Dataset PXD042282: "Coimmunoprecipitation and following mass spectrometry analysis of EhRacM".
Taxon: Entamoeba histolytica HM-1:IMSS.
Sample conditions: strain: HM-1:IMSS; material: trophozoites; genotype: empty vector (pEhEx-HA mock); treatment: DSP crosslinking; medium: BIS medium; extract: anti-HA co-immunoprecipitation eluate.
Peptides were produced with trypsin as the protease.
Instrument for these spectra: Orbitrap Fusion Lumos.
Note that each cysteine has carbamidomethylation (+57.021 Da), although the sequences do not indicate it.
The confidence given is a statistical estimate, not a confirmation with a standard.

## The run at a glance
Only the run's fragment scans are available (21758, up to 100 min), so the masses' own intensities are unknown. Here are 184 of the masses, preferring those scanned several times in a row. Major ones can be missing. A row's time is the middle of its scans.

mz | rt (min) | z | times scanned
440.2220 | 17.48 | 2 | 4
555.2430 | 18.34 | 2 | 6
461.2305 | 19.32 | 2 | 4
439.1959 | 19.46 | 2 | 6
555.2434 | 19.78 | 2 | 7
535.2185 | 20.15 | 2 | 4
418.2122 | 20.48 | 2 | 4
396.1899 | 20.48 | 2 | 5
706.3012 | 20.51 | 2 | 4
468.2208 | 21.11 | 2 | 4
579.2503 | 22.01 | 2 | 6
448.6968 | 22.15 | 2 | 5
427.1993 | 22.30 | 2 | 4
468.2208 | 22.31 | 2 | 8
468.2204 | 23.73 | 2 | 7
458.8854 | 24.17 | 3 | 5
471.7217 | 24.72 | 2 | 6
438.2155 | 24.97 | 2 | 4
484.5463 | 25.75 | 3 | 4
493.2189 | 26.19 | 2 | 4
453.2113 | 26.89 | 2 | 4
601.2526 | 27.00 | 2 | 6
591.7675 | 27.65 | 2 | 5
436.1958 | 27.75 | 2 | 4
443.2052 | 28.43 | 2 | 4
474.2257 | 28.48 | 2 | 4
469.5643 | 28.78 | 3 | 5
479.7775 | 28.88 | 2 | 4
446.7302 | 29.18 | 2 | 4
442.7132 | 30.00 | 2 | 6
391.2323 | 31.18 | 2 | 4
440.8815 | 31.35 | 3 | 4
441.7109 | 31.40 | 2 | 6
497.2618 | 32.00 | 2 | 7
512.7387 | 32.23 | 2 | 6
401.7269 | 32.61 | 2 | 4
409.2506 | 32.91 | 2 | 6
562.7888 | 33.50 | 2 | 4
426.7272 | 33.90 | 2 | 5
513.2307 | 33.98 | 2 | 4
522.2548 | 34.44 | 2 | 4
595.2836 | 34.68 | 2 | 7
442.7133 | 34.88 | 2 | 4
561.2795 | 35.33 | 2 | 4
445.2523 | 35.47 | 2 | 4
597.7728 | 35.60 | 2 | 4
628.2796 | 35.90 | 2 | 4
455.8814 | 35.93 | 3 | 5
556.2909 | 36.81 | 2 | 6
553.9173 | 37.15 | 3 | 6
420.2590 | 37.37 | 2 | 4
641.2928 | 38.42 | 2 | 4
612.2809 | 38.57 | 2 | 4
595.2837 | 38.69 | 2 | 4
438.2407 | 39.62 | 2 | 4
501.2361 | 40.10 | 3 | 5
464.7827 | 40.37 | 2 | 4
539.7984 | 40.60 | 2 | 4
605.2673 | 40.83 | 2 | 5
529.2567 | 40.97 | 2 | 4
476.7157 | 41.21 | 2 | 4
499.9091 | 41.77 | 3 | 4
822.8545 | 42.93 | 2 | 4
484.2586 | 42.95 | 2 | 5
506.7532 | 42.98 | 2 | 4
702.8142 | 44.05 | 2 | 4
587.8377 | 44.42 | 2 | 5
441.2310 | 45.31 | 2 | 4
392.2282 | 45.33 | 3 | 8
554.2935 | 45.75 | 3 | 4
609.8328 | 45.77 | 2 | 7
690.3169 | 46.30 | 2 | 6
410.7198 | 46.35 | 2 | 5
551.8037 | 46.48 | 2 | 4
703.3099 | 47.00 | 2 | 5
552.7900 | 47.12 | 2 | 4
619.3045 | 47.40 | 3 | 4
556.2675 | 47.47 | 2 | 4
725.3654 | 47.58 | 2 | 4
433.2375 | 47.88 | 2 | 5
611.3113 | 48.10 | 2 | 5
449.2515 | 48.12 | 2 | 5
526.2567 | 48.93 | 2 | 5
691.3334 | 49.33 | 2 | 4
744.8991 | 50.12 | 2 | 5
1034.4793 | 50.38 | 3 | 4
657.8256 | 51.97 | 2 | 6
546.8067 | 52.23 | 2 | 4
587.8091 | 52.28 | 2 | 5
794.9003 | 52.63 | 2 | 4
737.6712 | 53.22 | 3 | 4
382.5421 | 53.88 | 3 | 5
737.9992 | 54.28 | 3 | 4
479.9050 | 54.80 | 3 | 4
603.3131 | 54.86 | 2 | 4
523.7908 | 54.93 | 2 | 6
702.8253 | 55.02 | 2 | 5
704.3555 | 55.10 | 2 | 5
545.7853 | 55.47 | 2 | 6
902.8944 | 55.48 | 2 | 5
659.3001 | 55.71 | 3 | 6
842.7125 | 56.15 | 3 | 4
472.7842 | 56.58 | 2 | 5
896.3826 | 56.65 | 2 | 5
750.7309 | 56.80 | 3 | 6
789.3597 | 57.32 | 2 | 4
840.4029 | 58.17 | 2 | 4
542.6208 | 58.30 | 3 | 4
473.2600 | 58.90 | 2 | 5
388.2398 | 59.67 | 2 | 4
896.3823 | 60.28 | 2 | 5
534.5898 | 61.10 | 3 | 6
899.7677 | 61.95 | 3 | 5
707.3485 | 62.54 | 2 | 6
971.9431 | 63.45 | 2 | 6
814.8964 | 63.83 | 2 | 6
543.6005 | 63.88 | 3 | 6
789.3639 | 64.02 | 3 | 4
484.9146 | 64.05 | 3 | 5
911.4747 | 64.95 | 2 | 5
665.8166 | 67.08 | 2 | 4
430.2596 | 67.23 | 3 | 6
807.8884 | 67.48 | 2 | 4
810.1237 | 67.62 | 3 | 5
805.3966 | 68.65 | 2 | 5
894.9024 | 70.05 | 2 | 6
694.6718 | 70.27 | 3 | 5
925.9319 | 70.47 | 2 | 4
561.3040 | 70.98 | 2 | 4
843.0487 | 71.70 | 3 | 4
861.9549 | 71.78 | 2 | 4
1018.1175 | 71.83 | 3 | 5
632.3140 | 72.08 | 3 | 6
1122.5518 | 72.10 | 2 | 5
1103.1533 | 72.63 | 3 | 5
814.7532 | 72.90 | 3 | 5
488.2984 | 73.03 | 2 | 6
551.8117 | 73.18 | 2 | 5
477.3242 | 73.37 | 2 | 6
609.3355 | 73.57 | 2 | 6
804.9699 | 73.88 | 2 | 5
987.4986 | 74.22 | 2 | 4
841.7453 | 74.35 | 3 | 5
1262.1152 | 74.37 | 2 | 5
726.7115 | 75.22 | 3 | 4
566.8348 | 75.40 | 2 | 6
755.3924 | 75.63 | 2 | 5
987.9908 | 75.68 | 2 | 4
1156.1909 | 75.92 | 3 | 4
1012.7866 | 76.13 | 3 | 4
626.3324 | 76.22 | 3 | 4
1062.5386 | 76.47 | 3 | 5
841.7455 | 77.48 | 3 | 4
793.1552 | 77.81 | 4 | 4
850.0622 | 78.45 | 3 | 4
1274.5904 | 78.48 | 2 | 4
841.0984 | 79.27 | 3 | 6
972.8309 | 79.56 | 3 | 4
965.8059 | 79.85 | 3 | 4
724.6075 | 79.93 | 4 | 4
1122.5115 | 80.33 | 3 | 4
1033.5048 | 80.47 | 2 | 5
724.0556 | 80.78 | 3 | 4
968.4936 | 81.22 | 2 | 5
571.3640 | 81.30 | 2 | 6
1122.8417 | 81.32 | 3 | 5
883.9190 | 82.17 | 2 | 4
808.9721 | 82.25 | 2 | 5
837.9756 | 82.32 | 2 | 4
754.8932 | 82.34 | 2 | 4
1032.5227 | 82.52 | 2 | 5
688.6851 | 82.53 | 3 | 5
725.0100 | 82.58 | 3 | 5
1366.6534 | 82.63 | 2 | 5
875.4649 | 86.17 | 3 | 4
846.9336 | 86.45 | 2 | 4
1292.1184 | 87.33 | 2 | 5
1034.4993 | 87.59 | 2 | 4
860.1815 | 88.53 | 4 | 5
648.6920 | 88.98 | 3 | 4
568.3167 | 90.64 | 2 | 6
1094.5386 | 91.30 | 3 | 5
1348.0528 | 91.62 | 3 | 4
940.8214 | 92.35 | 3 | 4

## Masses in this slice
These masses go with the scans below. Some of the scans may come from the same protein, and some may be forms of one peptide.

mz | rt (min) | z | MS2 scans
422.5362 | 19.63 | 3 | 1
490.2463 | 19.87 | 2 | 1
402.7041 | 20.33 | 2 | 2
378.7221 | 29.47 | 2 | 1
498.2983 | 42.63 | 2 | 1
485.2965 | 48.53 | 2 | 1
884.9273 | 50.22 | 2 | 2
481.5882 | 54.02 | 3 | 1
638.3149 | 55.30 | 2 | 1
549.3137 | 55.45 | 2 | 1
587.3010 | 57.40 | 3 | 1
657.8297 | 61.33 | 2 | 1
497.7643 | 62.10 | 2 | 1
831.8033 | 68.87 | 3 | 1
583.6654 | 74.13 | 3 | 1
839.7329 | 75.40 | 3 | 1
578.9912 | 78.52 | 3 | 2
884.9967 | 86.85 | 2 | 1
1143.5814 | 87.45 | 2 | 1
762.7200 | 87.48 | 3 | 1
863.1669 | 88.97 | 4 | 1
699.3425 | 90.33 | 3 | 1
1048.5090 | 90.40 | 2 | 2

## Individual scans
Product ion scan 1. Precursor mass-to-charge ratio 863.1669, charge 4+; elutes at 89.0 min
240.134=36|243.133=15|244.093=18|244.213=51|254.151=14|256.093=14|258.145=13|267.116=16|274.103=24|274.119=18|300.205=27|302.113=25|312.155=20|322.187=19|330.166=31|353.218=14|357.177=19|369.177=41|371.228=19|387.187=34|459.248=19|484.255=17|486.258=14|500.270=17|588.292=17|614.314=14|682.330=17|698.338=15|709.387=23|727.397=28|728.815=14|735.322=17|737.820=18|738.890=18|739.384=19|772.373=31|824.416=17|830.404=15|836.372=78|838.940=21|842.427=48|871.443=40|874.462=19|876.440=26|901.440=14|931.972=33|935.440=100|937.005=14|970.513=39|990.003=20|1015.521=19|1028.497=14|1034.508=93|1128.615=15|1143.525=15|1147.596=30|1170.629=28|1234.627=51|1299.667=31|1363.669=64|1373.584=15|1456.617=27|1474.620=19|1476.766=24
Interpretation: EKIDQIDWDDDTIDASLIESLVVTM[+15.9949]EHFR (confidence 0.99)
Annotated peaks:
- y7, 935.440
- y8, 1034.508
- y6, 836.372
- y11, 1363.669
- y10, 1234.627
- b7, 842.427
- y7-CH4SO, 871.443
- y8-CH4SO, 970.513
- b2-H2O, 240.134
- IDAS internal, 387.187
- y16(2+), 931.972
- DTI internal, 330.166
- y11-CH4SO, 1299.667
- y6-CH4SO, 772.373
- y9, 1147.596
- b6, 727.397
- y10-CH4SO, 1170.629
- b12-H2O, 1456.617
- DW internal, 302.113
- y12, 1476.766
- DAS internal, 274.103
- b6-H2O, 709.387
- y14(2+), 838.940
- DTI-H2O internal, 312.155
- b3, 371.228
- y3, 459.248
- y15(2+), 874.462
- IDQ internal, 357.177
- y2, 322.187
- b12, 1474.620
- DW-CO internal, 274.119
- y12(2+), 738.890
- b12(2+), 737.820
- DQ internal, 244.093
- y5, 735.322
- y4, 588.292
- b7-H2O, 824.416
- y11(2+), 682.330
- b9, 1143.525
- IE internal, 243.133
- b11, 1373.584
- b3-H2O, 353.218
- b12-H2O(2+), 728.815
- b8, 1028.497
- DAS-H2O internal, 256.093
- b4, 486.258
- b5, 614.314
- b2, 258.145

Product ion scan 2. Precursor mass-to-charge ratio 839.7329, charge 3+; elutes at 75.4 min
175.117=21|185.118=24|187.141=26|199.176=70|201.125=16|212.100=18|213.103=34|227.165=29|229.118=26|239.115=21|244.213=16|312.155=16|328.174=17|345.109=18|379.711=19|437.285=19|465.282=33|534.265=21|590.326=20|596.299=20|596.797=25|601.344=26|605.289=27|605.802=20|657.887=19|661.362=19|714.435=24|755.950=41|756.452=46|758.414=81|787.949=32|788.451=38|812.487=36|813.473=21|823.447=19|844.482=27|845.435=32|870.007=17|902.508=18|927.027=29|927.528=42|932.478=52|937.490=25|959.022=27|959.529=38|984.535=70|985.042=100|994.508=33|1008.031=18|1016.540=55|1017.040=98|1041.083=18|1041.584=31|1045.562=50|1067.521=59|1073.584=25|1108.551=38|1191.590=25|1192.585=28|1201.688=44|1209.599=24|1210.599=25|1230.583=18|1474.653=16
Interpretation: ETVCLVEVLEDYPDNHIQTSR (confidence 0.60)
Annotated peaks:
- y9, 1067.521
- y9(2+), 534.265
- y1, 175.117
- y10, 1230.583
- b3-H2O, 312.155
- y12, 1474.653

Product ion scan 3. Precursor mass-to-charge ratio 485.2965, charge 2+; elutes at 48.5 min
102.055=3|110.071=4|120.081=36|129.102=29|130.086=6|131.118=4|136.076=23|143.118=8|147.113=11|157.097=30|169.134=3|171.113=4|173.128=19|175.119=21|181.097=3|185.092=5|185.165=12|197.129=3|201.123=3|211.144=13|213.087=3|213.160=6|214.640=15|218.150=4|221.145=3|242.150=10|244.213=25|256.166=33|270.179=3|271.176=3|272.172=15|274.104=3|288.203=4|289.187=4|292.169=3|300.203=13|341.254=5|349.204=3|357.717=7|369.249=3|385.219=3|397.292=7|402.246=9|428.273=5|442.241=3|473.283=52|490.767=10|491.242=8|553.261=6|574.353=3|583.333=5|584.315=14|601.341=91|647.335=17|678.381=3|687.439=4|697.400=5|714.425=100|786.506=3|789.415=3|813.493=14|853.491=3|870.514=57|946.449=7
Interpretation: VGVLQANLR (confidence 0.99)
Annotated peaks:
- y6, 714.425
- y5, 601.341
- y8, 870.514
- y4, 473.283
- b3, 256.166
- b2, 157.097
- a2, 129.102
- y1, 175.119
- y7, 813.493
- y5-NH3, 584.315
- VL-CO internal, 185.165
- LQ internal, 242.150
- y3, 402.246
- y6(2+), 357.717
- VL internal, 213.160
- a4, 341.254
- y6-NH3, 697.400
- y2, 288.203
- y3-NH3, 385.219
- y8-NH3, 853.491
- GVL internal, 270.179
- y2-NH3, 271.176
- y6-NH3(2+), 349.204
- b4, 369.249

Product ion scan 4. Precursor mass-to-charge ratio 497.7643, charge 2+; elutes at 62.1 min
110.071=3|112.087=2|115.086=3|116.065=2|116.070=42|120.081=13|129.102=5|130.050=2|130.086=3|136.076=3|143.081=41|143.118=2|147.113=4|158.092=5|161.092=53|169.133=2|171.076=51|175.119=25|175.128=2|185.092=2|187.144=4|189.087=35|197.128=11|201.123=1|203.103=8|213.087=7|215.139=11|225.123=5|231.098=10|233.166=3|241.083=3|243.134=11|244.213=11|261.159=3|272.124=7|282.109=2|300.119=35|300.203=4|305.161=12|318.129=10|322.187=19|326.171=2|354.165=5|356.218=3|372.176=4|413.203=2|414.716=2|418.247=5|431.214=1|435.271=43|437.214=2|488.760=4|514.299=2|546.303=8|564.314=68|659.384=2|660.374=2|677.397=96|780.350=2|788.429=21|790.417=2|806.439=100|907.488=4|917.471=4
Interpretation: STELELFR (confidence 0.99)
Annotated peaks:
- y6, 806.439
- y5, 677.397
- y4, 564.314
- a2, 161.092
- b2-H2O, 171.076
- y3, 435.271
- b2, 189.087
- b3-H2O, 300.119
- y1, 175.119
- y6-H2O, 788.429
- y2, 322.187
- imm(F), 120.081
- y2-NH3, 305.161
- EL internal, 243.134
- EL-CO internal, 215.139
- b3, 318.129
- TE internal, 231.098
- TE-CO internal, 203.103
- y4-H2O, 546.303
- TE-H2O internal, 213.087
- ELE-H2O internal, 354.165
- y3-NH3, 418.247
- y1-NH3, 158.092
- EL-H2O internal, 225.123
- ELE internal, 372.176
- prec-H2O(2+), 488.760
- y7, 907.488
- LF internal, 261.159
- LEL internal, 356.218
- LF-CO internal, 233.166
- y5-NH3, 660.374
- b4-H2O, 413.203
- imm(R-NH3), 112.087
- y5-H2O, 659.384
- b4, 431.214

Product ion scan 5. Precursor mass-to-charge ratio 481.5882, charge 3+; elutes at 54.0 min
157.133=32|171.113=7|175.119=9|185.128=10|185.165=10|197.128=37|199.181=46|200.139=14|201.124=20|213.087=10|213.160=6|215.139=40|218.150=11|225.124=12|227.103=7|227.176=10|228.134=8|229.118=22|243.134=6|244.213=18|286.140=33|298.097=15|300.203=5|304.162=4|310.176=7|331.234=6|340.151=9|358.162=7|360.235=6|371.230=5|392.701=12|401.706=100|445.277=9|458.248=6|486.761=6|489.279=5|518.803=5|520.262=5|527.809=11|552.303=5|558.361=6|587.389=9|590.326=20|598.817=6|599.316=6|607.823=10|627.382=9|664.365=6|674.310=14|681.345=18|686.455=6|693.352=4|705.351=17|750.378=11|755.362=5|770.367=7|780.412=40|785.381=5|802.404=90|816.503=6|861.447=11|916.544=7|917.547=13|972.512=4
Interpretation: EIDLGIPDTEGRK (confidence 0.99)
Annotated peaks:
- y7(2+), 401.706
- y7, 802.404
- a2, 215.139
- DLG internal, 286.140
- y5, 590.326
- y6, 705.351
- y7-H2O(2+), 392.701
- b2-H2O, 225.124
- b3-H2O, 340.151
- b3, 358.162
- y8(2+), 458.248
- y3, 360.235
- b2, 243.134
- y9(2+), 486.761
- y4, 489.279
- y7-NH3, 785.381
- y9, 972.512

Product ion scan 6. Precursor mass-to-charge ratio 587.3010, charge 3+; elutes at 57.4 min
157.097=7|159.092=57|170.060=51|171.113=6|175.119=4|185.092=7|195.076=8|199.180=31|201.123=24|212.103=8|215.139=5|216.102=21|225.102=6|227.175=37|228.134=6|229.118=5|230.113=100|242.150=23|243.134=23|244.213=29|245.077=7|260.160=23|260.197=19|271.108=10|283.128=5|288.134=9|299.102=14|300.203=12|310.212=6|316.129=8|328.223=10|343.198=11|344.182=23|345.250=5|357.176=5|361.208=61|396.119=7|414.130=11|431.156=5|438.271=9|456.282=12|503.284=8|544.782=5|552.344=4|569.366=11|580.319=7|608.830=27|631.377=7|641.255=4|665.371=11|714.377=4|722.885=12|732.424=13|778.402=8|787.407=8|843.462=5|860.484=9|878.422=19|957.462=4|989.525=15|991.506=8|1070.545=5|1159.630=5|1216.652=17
Interpretation: WEDIGGLEQTKNELK (confidence 0.99)
Annotated peaks:
- imm(W), 159.092
- y11(2+), 608.830
- y2, 260.197
- y11, 1216.652
- y8, 989.525
- y6, 732.424
- y13(2+), 722.885
- y12(2+), 665.371
- a2, 288.134
- y7, 860.484
- y4, 503.284
- y14(2+), 787.407
- y14-H2O(2+), 778.402
- b2, 316.129
- y10(2+), 580.319
- y5, 631.377
- IGG internal, 228.134
- b3, 431.156
- y7-NH3, 843.462
- NEL internal, 357.176
- y10, 1159.630
- y13-NH3(2+), 714.377

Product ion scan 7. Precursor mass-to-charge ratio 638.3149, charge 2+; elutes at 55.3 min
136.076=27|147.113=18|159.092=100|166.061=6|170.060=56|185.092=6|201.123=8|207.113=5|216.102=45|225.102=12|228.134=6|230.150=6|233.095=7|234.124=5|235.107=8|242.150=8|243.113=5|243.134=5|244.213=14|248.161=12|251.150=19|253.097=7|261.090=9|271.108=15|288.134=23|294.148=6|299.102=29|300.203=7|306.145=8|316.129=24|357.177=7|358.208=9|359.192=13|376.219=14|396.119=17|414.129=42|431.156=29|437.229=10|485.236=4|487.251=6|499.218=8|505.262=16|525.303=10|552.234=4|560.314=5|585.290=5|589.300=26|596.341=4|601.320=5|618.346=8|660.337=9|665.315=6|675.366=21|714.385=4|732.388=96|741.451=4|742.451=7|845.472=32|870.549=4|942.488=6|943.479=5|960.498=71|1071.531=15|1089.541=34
Relative to scan 6, the neutral mass is about 484.27 Da lighter. Recurring here: that scan's b2 and b3. Moved by the same mass: scan 6's y5 to 147.113 (y1 here), y6 to 248.161 (y2 here), y7 to 376.219 (y3 here), y8 to 505.262 (y4 here), y10 to 675.366 (y6 here).
Interpretation: WEDIGGLEQTK (confidence 0.99)
Annotated peaks:
- imm(W), 159.092
- y7, 732.388
- y9, 960.498
- y10, 1089.541
- y8, 845.472
- b3, 431.156
- b2, 316.129
- a2, 288.134
- y6, 675.366
- y1, 147.113
- y4, 505.262
- y10-H2O, 1071.531
- y3, 376.219
- y3-NH3, 359.192
- y2, 248.161
- y3-H2O, 358.208
- y5, 618.346
- GGLE internal, 357.177
- y2-H2O, 230.150
- y4-H2O, 487.251
- IGG internal, 228.134
- y9-H2O, 942.488
- LE internal, 243.134
- y5-NH3, 601.320
- y9-NH3, 943.479

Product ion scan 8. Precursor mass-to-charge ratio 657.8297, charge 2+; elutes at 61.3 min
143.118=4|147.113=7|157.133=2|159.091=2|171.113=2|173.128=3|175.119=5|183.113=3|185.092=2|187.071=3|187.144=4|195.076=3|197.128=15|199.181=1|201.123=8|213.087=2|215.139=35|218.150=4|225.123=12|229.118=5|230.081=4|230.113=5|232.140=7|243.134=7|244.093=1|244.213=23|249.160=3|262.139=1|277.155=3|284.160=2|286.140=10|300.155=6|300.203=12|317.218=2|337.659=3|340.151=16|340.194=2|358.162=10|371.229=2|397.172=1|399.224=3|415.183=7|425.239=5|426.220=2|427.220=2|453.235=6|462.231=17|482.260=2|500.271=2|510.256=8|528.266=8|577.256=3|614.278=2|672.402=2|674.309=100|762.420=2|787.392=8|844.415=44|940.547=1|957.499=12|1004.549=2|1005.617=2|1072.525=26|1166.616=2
Relative to scan 5, this peptide measures about 128.10 Da lighter. Recurring here: scan 5's b2 and b3. Moved by the same mass, divided by the ion's charge: that scan's y3 to 232.140 (y2 here), y5 to 462.231 (y4 here), y6 to 577.256 (y5 here), y7 to 674.309 (y6 here), y7(2+) to 337.659 (y6(2+) here).
Interpretation: EIDLGIPDTEGR (confidence 0.99)
Annotated peaks:
- y6, 674.309
- y8, 844.415
- a2, 215.139
- y10, 1072.525
- y4, 462.231
- b3-H2O, 340.151
- b2-H2O, 225.123
- y9, 957.499
- DLG internal, 286.140
- b3, 358.162
- b5-H2O, 510.256
- b5, 528.266
- ID-CO internal, 201.123
- y7, 787.392
- y2, 232.140
- b2, 243.134
- b4-H2O, 453.235
- ID internal, 229.118
- y1, 175.119
- LG-CO internal, 143.118
- y6(2+), 337.659
- IDLG internal, 399.224
- y5, 577.256
- EG internal, 187.071
- PD-CO internal, 185.092
- LG internal, 171.113
- PD internal, 213.087
- a5, 500.271
- IPDT internal, 427.220

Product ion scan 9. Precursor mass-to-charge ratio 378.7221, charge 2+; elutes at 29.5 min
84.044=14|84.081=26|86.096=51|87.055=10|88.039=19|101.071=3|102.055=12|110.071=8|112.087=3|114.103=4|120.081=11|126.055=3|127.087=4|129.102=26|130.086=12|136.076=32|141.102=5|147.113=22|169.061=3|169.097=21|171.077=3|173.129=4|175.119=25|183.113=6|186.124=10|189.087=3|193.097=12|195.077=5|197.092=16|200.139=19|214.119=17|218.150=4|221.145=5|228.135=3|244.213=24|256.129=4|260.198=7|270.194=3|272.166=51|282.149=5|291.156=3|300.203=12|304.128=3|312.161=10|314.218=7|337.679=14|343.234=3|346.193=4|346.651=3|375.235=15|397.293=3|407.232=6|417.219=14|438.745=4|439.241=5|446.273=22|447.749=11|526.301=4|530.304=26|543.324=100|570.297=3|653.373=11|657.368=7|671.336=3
Interpretation: VNPASIR (confidence 0.99)
Annotated peaks:
- y5, 543.324
- imm(L/I), 86.096
- y5(2+), 272.166
- y1, 175.119
- y4, 446.273
- b2, 214.119
- b2-NH3, 197.092
- y3, 375.235
- a2, 186.124
- imm(N), 87.055
- y6, 657.368
- PAS internal, 256.129
- y5-NH3, 526.301
- y2-H2O, 270.194
- imm(R-NH3), 112.087

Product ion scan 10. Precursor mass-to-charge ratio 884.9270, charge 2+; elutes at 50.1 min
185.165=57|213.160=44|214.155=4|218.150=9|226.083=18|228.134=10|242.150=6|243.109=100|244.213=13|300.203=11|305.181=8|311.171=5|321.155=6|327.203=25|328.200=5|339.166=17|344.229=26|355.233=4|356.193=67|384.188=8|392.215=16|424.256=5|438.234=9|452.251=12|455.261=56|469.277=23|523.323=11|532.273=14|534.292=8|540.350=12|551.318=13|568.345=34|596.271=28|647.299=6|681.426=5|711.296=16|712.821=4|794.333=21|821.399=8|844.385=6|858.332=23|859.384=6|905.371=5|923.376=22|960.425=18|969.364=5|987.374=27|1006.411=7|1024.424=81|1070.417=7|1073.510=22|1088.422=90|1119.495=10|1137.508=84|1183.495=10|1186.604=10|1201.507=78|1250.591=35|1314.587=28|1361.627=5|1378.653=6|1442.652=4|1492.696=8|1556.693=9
Interpretation: VINQLLTEM[+15.9949]DGM[+15.9949]SSAK (confidence 0.99)
Annotated peaks:
- NQ internal, 243.109
- y10, 1088.422
- y11-CH4SO, 1137.508
- y10-CH4SO, 1024.424
- y11, 1201.507
- INQ internal, 356.193
- a2, 185.165
- b4, 455.261
- b2, 213.160
- y12-CH4SO, 1250.591
- b5, 568.345
- y6, 596.271
- y12, 1314.587
- y9, 987.374
- b3, 327.203
- INQL internal, 469.277
- y8, 858.332
- y9-CH4SO, 923.376
- y8-CH4SO, 794.333
- y4, 392.215
- y7, 711.296
- y6-CH4SO, 532.273
- b5-NH3, 551.318
- a5, 540.350
- IN internal, 228.134
- y11-H2O, 1183.495
- y2, 218.150
- b4-NH3, 438.234
- y14, 1556.693
- y14-CH4SO, 1492.696
- y3, 305.181
- y10-H2O, 1070.417
- y7-CH4SO, 647.299
- QL internal, 242.150
- y13-CH4SO, 1378.653
- b6, 681.426
- y9-H2O, 969.364
- y13, 1442.652
- QL-CO internal, 214.155
- y13-H2O(2+), 712.821
- QLL internal, 355.233

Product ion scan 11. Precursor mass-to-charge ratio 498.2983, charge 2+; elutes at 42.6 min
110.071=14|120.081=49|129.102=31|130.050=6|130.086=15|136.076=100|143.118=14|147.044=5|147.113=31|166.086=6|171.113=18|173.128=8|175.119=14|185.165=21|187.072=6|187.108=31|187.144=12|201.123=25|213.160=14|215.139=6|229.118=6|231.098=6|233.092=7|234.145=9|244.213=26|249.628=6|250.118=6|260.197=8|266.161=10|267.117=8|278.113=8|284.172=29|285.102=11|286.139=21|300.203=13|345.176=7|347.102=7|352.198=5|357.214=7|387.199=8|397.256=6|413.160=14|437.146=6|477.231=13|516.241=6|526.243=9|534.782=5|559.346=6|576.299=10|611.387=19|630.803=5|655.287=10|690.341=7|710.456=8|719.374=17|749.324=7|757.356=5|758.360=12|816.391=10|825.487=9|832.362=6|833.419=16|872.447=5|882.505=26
Interpretation: LGDVITIHK (confidence 0.99)
Annotated peaks:
- y1, 147.113
- y1-H2O, 129.102
- y2, 284.172
- y8, 882.505
- b3, 286.139
- y5, 611.387
- b2, 171.113
- y1-NH3, 130.086
- imm(H), 110.071
- a2, 143.118
- y2-H2O, 266.161
- y7, 825.487
- y6, 710.456
- y3, 397.256
- TIH internal, 352.198

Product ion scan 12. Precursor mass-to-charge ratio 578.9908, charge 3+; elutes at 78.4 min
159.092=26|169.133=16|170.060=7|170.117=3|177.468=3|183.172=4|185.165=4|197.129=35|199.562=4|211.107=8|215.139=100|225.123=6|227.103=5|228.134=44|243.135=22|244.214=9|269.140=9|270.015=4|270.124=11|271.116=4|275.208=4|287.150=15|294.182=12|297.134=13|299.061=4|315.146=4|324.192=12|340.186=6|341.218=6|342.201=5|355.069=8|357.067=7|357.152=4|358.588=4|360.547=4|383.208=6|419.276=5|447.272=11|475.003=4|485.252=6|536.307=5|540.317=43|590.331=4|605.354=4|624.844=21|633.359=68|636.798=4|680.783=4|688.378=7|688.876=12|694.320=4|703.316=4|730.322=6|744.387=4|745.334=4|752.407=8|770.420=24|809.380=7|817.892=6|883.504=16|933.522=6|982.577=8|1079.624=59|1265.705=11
Interpretation: EIVQWPVLHPELFK (confidence 0.99)
Annotated peaks:
- a2, 215.139
- y5, 633.359
- y9, 1079.624
- VQ internal, 228.134
- y9(2+), 540.317
- PV internal, 197.129
- imm(W), 159.092
- y6, 770.420
- b2, 243.135
- y10-NH3(2+), 624.844
- PV-CO internal, 169.133
- y7, 883.504
- QW-CO internal, 287.150
- y2, 294.182
- b3-H2O, 324.192
- y11-NH3(2+), 688.876
- y10, 1265.705
- PVLH internal, 447.272
- y6-H2O, 752.407
- y8, 982.577
- y11-H2O(2+), 688.378
- b2-H2O, 225.123
- PEL internal, 340.186
- IVQ internal, 341.218
- WPV internal, 383.208
- y4, 536.307
- PE internal, 227.103
- b3, 342.201
- QW internal, 315.146

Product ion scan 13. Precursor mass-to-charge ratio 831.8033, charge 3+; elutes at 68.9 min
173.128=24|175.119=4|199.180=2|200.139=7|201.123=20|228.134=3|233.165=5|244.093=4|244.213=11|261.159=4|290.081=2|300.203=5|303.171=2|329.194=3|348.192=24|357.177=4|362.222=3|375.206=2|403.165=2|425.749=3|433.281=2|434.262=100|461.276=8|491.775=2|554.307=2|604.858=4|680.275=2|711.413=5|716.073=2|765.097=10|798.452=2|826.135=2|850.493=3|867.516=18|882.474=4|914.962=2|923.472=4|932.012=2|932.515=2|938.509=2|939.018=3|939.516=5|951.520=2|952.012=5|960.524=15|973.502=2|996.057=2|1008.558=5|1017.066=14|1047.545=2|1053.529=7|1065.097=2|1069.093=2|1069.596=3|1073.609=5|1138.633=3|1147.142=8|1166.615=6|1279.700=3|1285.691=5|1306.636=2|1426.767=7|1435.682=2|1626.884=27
Interpretation: TVFIIGATNRPDIIDPALTRPGR (confidence 0.99)
Annotated peaks:
- y8(2+), 434.262
- b15, 1626.884
- a2, 173.128
- b3, 348.192
- b2, 201.123
- y8, 867.516
- y18(2+), 960.524
- y19(2+), 1017.066
- y21(3+), 765.097
- y21(2+), 1147.142
- b4, 461.276
- b10, 1073.609
- FI-CO internal, 233.165
- y18-NH3(2+), 952.012
- y19-NH3(2+), 1008.558
- b12, 1285.691
- y11(2+), 604.858
- FI internal, 261.159
- y1, 175.119
- y3, 329.194
- y21-NH3(2+), 1138.633
- y8-NH3, 850.493
- y8-NH3(2+), 425.749
- a4, 433.281
- b19-H2O(2+), 996.057
- y17(2+) iso1, 932.515
- prec-NH3(3+), 826.135
- y18-H2O(2+), 951.520
- y20-NH3(2+), 1065.097
- y17(2+), 932.012
- y9(2+), 491.775
- y20(3+), 716.073

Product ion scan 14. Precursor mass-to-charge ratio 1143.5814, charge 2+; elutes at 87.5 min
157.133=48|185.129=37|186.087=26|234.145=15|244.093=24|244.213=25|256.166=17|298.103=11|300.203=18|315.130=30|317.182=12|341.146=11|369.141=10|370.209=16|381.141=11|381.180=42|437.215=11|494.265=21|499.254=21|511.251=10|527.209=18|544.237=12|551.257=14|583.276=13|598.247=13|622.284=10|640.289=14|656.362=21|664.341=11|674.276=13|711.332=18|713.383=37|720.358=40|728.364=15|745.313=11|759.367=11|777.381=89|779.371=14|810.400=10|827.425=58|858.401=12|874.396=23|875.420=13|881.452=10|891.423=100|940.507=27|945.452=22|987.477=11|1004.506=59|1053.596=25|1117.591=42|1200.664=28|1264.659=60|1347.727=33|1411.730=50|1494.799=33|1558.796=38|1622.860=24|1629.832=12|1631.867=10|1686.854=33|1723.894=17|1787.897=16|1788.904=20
Interpretation: AIANETGAFFFLINGPEIM[+15.9949]SK (confidence 0.99)
Annotated peaks:
- y8, 891.423
- y7, 777.381
- y11, 1264.659
- y9, 1004.506
- y8-CH4SO, 827.425
- y12, 1411.730
- a2, 157.133
- y10, 1117.591
- y3, 381.180
- y6, 720.358
- y13, 1558.796
- y7-CH4SO, 713.383
- b2, 185.129
- y12-CH4SO, 1347.727
- y15, 1686.854
- y13-CH4SO, 1494.799
- ANE internal, 315.130
- y11-CH4SO, 1200.664
- y9-CH4SO, 940.507
- AN internal, 186.087
- y10-CH4SO, 1053.596
- NE internal, 244.093
- y15-CH4SO, 1622.860
- y8-NH3, 874.396
- y4, 494.265
- y6-CH4SO, 656.362
- b5, 499.254
- y16 iso1, 1788.904
- b8-NH3, 711.332
- b3, 256.166
- y16-CH4SO, 1723.894
- b4, 370.209
- y16, 1787.897
- y2, 234.145
- b8, 728.364
- b7-NH3, 640.289
- b6-NH3, 583.276
- b9, 875.420
- y3-CH4SO, 317.182
- b9-NH3, 858.401
- y14, 1629.832
- y7-H2O, 759.367
- y9-NH3, 987.477

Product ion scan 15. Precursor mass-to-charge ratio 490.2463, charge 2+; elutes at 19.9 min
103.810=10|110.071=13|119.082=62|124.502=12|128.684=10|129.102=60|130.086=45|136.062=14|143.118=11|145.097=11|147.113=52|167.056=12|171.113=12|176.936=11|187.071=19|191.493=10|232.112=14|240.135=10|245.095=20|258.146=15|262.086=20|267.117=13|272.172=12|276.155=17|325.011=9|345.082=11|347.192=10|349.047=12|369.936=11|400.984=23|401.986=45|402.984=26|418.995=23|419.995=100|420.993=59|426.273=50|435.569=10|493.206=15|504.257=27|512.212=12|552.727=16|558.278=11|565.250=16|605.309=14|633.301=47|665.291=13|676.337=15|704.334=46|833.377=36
Interpretation: RAFEEAEK (confidence 0.95)
Annotated peaks:
- y1-H2O, 129.102
- y1, 147.113
- b5, 633.301
- b6, 704.334
- y1-NH3, 130.086
- b7, 833.377
- b4, 504.257
- y2, 276.155
- y2-H2O, 258.146
- a6, 676.337
- a5, 605.309
- y3, 347.192

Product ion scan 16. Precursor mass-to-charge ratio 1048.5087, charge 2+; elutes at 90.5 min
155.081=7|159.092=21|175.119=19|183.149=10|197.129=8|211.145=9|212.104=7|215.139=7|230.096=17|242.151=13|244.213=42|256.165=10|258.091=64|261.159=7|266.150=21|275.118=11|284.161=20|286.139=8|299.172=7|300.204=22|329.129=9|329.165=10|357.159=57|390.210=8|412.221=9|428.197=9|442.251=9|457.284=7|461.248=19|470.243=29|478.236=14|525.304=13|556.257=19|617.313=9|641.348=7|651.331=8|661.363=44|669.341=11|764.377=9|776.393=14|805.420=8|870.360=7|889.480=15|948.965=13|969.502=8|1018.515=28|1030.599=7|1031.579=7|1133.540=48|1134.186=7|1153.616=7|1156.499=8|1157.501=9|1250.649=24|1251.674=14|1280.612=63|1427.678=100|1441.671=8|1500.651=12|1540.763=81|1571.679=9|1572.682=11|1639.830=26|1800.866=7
Interpretation: GAAPCVLFFDELDSIAQSR (confidence 0.99)
Annotated peaks:
- y12, 1427.678
- y13, 1540.763
- PC internal, 258.091
- y11, 1280.612
- PCV internal, 357.159
- y10, 1133.540
- y6, 661.363
- PCVL internal, 470.243
- y9, 1018.515
- y14, 1639.830
- y1, 175.119
- b6, 556.257
- y4, 461.248
- PC-CO internal, 230.096
- y8, 889.480
- y7, 776.393
- y16(2+), 948.965
- b7, 669.341
- APCV internal, 428.197
- APC internal, 329.129
- PCVLF internal, 617.313
- PCVLFF internal, 764.377
- y3, 390.210
- b7-H2O, 651.331
- a7, 641.348
- LF internal, 261.159

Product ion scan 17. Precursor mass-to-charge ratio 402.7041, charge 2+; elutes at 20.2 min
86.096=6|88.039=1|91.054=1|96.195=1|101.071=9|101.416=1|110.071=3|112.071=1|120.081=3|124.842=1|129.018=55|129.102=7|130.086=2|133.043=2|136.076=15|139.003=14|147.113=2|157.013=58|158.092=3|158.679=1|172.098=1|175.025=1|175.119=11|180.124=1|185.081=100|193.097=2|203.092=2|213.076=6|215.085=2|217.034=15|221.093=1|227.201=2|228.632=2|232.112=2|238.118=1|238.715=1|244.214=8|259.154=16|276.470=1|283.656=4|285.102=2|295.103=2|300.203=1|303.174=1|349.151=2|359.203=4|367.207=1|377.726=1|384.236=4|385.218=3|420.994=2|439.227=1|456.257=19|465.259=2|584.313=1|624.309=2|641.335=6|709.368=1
Interpretation: YGQPPSR (confidence 0.99)
Annotated peaks:
- y4, 456.257
- imm(Y), 136.076
- y1, 175.119
- imm(Q), 101.071
- y6, 641.335
- y3, 359.203
- y5-H2O(2+), 283.656
- y1-NH3, 158.092
- y6-NH3, 624.309
- b3, 349.151
- y4(2+), 228.632
- a2, 193.097
- y4-NH3, 439.227
- b2, 221.093
- y5, 584.313

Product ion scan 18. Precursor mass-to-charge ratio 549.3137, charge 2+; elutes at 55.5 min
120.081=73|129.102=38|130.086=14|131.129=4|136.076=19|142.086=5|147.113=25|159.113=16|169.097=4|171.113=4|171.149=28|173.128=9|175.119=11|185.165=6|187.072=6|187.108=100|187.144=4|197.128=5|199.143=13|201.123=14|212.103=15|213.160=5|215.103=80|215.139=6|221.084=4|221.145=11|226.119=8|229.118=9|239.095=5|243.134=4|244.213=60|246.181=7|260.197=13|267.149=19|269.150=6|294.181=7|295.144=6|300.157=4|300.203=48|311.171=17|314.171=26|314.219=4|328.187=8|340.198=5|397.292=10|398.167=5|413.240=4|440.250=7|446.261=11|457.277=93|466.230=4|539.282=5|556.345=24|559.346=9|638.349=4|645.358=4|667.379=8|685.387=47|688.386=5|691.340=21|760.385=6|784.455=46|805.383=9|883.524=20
Interpretation: DVVVEVPNVK (confidence 0.99)
Annotated peaks:
- a2, 187.108
- y4, 457.277
- b2, 215.103
- y6, 685.387
- y7, 784.455
- y1-H2O, 129.102
- VV-CO internal, 171.149
- b3, 314.171
- y1, 147.113
- y5, 556.345
- y8, 883.524
- VPN internal, 311.171
- PN internal, 212.103
- y1-NH3, 130.086
- VE-CO internal, 201.123
- VV internal, 199.143
- VE internal, 229.118
- VVE internal, 328.187
- y6-H2O, 667.379
- y2, 246.181
- y4-NH3, 440.250
- VP internal, 197.128
- b4, 413.240

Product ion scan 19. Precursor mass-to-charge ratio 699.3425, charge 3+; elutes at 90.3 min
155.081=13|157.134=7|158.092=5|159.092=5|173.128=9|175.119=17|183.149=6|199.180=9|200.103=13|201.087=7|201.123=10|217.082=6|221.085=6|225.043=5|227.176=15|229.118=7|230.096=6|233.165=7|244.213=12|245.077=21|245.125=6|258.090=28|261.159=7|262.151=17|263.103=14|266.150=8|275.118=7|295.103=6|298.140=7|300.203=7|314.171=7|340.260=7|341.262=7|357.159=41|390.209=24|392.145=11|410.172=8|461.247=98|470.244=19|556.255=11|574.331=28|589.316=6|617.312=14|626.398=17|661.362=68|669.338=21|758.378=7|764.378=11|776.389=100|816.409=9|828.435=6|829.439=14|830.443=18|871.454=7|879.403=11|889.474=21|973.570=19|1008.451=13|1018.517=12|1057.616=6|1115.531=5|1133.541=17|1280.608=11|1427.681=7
The same neutral mass as scan 16, in a different charge state and at about the same time. Recurring here: scan 16's y4, y6, y7, y8, y9, y10, y11 and y12.
Interpretation: GAAPCVLFFDELDSIAQSR (confidence 0.99)
Annotated peaks:
- y7, 776.389
- y4, 461.247
- y6, 661.362
- PCV internal, 357.159
- PC internal, 258.090
- y5, 574.331
- y3, 390.209
- y8, 889.474
- DE internal, 245.077
- b7, 669.338
- PCVL internal, 470.244
- y10, 1133.541
- y1, 175.119
- y2, 262.151
- PCVLF internal, 617.312
- FD internal, 263.103
- b3, 200.103
- y9, 1018.517
- y11, 1280.608
- b6, 556.255
- FDE internal, 392.145
- PCVLFF internal, 764.378
- SI internal, 201.123
- b8, 816.409
- SI-CO internal, 173.128
- FFD internal, 410.172
- y12, 1427.681
- LF internal, 261.159
- y7-H2O, 758.378
- LD internal, 229.118
- LF-CO internal, 233.165
- DE-CO internal, 217.082
- PC-CO internal, 230.096
- y2-NH3, 245.125
- y10-H2O, 1115.531
- y1-NH3, 158.092

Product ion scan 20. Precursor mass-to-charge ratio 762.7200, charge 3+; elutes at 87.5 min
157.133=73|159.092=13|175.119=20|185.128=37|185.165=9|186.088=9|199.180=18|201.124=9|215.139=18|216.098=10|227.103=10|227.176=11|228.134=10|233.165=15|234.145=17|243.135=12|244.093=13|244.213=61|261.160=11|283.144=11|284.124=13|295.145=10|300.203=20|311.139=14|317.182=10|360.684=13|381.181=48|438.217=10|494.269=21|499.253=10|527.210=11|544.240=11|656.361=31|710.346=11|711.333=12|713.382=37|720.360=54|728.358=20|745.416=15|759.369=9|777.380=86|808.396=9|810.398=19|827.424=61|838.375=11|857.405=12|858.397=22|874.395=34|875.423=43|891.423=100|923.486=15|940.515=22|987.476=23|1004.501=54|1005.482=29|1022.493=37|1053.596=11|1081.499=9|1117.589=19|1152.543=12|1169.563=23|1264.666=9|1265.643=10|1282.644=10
The same neutral mass as scan 14, at another charge and at about the same time. Recurring here: that scan's y3, y4, y6, y7, y8, y9, y10 and y11.
Interpretation: AIANETGAFFFLINGPEIM[+15.9949]SK (confidence 0.99)
Annotated peaks:
- y8, 891.423
- y7, 777.380
- a2, 157.133
- y8-CH4SO, 827.424
- y9, 1004.501
- y6, 720.360
- y3, 381.181
- b9, 875.423
- y7-CH4SO, 713.382
- b10, 1022.493
- b2, 185.128
- y8-NH3, 874.395
- y6-CH4SO, 656.361
- b11, 1169.563
- y9-NH3, 987.476
- b9-NH3, 858.397
- y9-CH4SO, 940.515
- y4, 494.269
- b8, 728.358
- y10, 1117.589
- LI-CO internal, 199.180
- EI-CO internal, 215.139
- y2, 234.145
- FL-CO internal, 233.165
- y6(2+), 360.684
- NE internal, 244.093
- GPE internal, 284.124
- EI internal, 243.135
- b8-NH3, 711.333
- b11-NH3, 1152.543
- LI internal, 227.176
- y10-CH4SO, 1053.596
- b8-H2O, 710.346
- FL internal, 261.160
- FF internal, 295.145
- y3-CH4SO, 317.182
- PE internal, 227.103
- b5, 499.253
- NE-CO internal, 216.098
- IN internal, 228.134
- b12, 1282.644
- y7-H2O, 759.369
- AN internal, 186.088
- y11, 1264.666

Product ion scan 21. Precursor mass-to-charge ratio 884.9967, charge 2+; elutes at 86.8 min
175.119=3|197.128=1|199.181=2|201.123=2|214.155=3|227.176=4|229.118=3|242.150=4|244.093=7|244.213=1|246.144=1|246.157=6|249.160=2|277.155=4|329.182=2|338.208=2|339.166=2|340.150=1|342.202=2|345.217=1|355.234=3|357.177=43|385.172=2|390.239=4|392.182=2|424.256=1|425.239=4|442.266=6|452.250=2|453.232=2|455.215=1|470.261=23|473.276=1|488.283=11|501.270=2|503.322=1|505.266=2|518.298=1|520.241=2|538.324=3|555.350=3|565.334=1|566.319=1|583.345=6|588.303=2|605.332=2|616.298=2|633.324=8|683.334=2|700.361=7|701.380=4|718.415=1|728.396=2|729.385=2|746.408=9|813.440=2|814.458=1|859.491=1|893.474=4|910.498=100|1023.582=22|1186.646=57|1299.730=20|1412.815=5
Interpretation: LDQLIYIPLPDLEAR (confidence 0.99)
Annotated peaks:
- y8, 910.498
- y10, 1186.646
- b3, 357.177
- b4, 470.261
- y9, 1023.582
- y11, 1299.730
- y4, 488.283
- b6, 746.408
- DQ internal, 244.093
- y6, 700.361
- b5, 583.345
- a4, 442.266
- y2, 246.157
- y12, 1412.815
- IY internal, 277.155
- QL internal, 242.150
- LIY internal, 390.239
- LI internal, 227.176
- y8-NH3, 893.474
- b2, 229.118
- QLI internal, 355.234
- y1, 175.119
- a5, 555.350
- QL-CO internal, 214.155
- b4-NH3, 453.232
- LI-CO internal, 199.181
- b6-NH3, 729.385
- y6-NH3, 683.334
- y7, 813.440
- b4-H2O, 452.250
- IY-CO internal, 249.160
- a3, 329.182
- b6-H2O, 728.396
- b3-H2O, 339.166
- a2, 201.123
- b3-NH3, 340.150
- a6, 718.415
- LIYI internal, 503.322
- b5-NH3, 566.319
- b5-H2O, 565.334
- PDLE internal, 455.215
- QLIY internal, 518.298
- b7, 859.491

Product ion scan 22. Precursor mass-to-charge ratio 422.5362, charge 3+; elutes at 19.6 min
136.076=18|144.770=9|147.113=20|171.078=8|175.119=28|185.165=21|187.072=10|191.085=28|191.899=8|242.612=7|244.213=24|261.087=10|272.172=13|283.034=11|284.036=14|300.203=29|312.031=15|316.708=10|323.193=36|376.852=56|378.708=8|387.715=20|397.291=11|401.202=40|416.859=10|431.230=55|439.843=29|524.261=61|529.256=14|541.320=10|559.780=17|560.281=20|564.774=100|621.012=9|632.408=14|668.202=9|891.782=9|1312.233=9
Interpretation: M[+15.9949]AGESESNLRR (confidence 0.99)
Annotated peaks:
- y9(2+), 524.261
- y7(2+), 431.230
- prec-CH4SO(3+), 401.202
- y5(2+), 323.193
- y1, 175.119
- a2, 191.085
- y6(2+), 387.715
- y10(2+) iso1, 560.281
- y10(2+), 559.780
- y4-NH3, 541.320
- prec-NH3(3+), 416.859
- y6-H2O(2+), 378.708

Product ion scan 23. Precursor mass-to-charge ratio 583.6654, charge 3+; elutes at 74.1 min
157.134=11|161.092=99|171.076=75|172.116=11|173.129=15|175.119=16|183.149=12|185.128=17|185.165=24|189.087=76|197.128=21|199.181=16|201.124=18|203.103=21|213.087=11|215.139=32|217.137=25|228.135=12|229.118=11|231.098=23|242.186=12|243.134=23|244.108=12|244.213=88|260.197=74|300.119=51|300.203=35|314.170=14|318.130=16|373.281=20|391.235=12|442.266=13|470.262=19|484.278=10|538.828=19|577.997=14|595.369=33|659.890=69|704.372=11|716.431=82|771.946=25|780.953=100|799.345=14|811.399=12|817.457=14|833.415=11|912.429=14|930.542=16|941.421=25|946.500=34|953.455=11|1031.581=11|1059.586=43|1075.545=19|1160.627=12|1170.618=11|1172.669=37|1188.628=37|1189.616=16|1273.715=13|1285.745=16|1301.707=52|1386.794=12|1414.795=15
Interpretation: STELELFRGETILLK (confidence 0.99)
Annotated peaks:
- y13(2+), 780.953
- a2, 161.092
- y12(2+), 716.431
- b2, 189.087
- b2-H2O, 171.076
- y2, 260.197
- y11(2+), 659.890
- b3-H2O, 300.119
- y10(2+), 595.369
- TI internal, 215.139
- y13-H2O(2+), 771.946
- EL internal, 243.134
- TE internal, 231.098
- TE-CO internal, 203.103
- TI-H2O internal, 197.128
- y3, 373.281
- y9(2+), 538.828
- b3, 318.130
- y2-H2O, 242.186
- TE-H2O internal, 213.087

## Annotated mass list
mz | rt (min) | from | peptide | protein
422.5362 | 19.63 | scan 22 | M[+15.9949]AGESESNLRR | Cell division cycle protein 48, putative (C4LTC5)
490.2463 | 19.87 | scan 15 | RAFEEAEK | Cell division cycle protein 48, putative (C4LTC5)
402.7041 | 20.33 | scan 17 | YGQPPSR | Cell division cycle protein 48, putative (C4LTC5)
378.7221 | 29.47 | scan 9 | VNPASIR | Cell division cycle protein 48, putative (C4LTC5)
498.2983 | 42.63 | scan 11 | LGDVITIHK | Cell division cycle protein 48, putative (C4LTC5)
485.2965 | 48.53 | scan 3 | VGVLQANLR | Cell division cycle protein 48, putative (C4LTC5)
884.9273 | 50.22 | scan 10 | VINQLLTEM[+15.9949]DGM[+15.9949]SSAK | Cell division cycle protein 48, putative (C4LTC5)
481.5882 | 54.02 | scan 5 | EIDLGIPDTEGRK | Cell division cycle protein 48, putative (C4LTC5)
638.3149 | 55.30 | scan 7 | WEDIGGLEQTK | Cell division cycle protein 48, putative (C4LTC5)
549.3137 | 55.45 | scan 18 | DVVVEVPNVK | Cell division cycle protein 48, putative (C4LTC5)
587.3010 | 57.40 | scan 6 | WEDIGGLEQTKNELK | Cell division cycle protein 48, putative (C4LTC5)
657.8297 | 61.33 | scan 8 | EIDLGIPDTEGR | Cell division cycle protein 48, putative (C4LTC5)
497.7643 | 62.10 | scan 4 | STELELFR | Cell division cycle protein 48, putative (C4LTC5)
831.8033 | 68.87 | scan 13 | TVFIIGATNRPDIIDPALTRPGR | Cell division cycle protein 48, putative (C4LTC5)
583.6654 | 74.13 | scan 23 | STELELFRGETILLK | Cell division cycle protein 48, putative (C4LTC5)
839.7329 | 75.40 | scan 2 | ETVCLVEVLEDYPDNHIQTSR (uncertain) | Cell division cycle protein 48, putative (C4LTC5), if the peptide is right
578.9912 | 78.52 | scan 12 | EIVQWPVLHPELFK | Cell division cycle protein 48, putative (C4LTC5)
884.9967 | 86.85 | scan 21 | LDQLIYIPLPDLEAR | Cell division cycle protein 48, putative (C4LTC5)
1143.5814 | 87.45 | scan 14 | AIANETGAFFFLINGPEIM[+15.9949]SK | Cell division cycle protein 48, putative (C4LTC5)
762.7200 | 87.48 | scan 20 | AIANETGAFFFLINGPEIM[+15.9949]SK | Cell division cycle protein 48, putative (C4LTC5)
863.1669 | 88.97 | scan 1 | EKIDQIDWDDDTIDASLIESLVVTM[+15.9949]EHFR | Cell division cycle protein 48, putative (C4LTC5)
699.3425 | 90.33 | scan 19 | GAAPCVLFFDELDSIAQSR | Cell division cycle protein 48, putative (C4LTC5)
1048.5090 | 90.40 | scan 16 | GAAPCVLFFDELDSIAQSR | Cell division cycle protein 48, putative (C4LTC5)

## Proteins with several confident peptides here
- Scans 1, 3, 4, 5, 6, 7, 8, 9, 10, 11, 12, 13, 14, 15, 16, 17, 18, 19, 20, 21, 22 and 23: 20 peptides of Cell division cycle protein 48, putative (EHI_045120, C4LTC5). These scans cover residues 35-49, 85-93, 245-283, 354-366, 413-441, 447-492, 494-500, 556-574 and 587-649 of its 794 residues. Scan 2 may belong here too.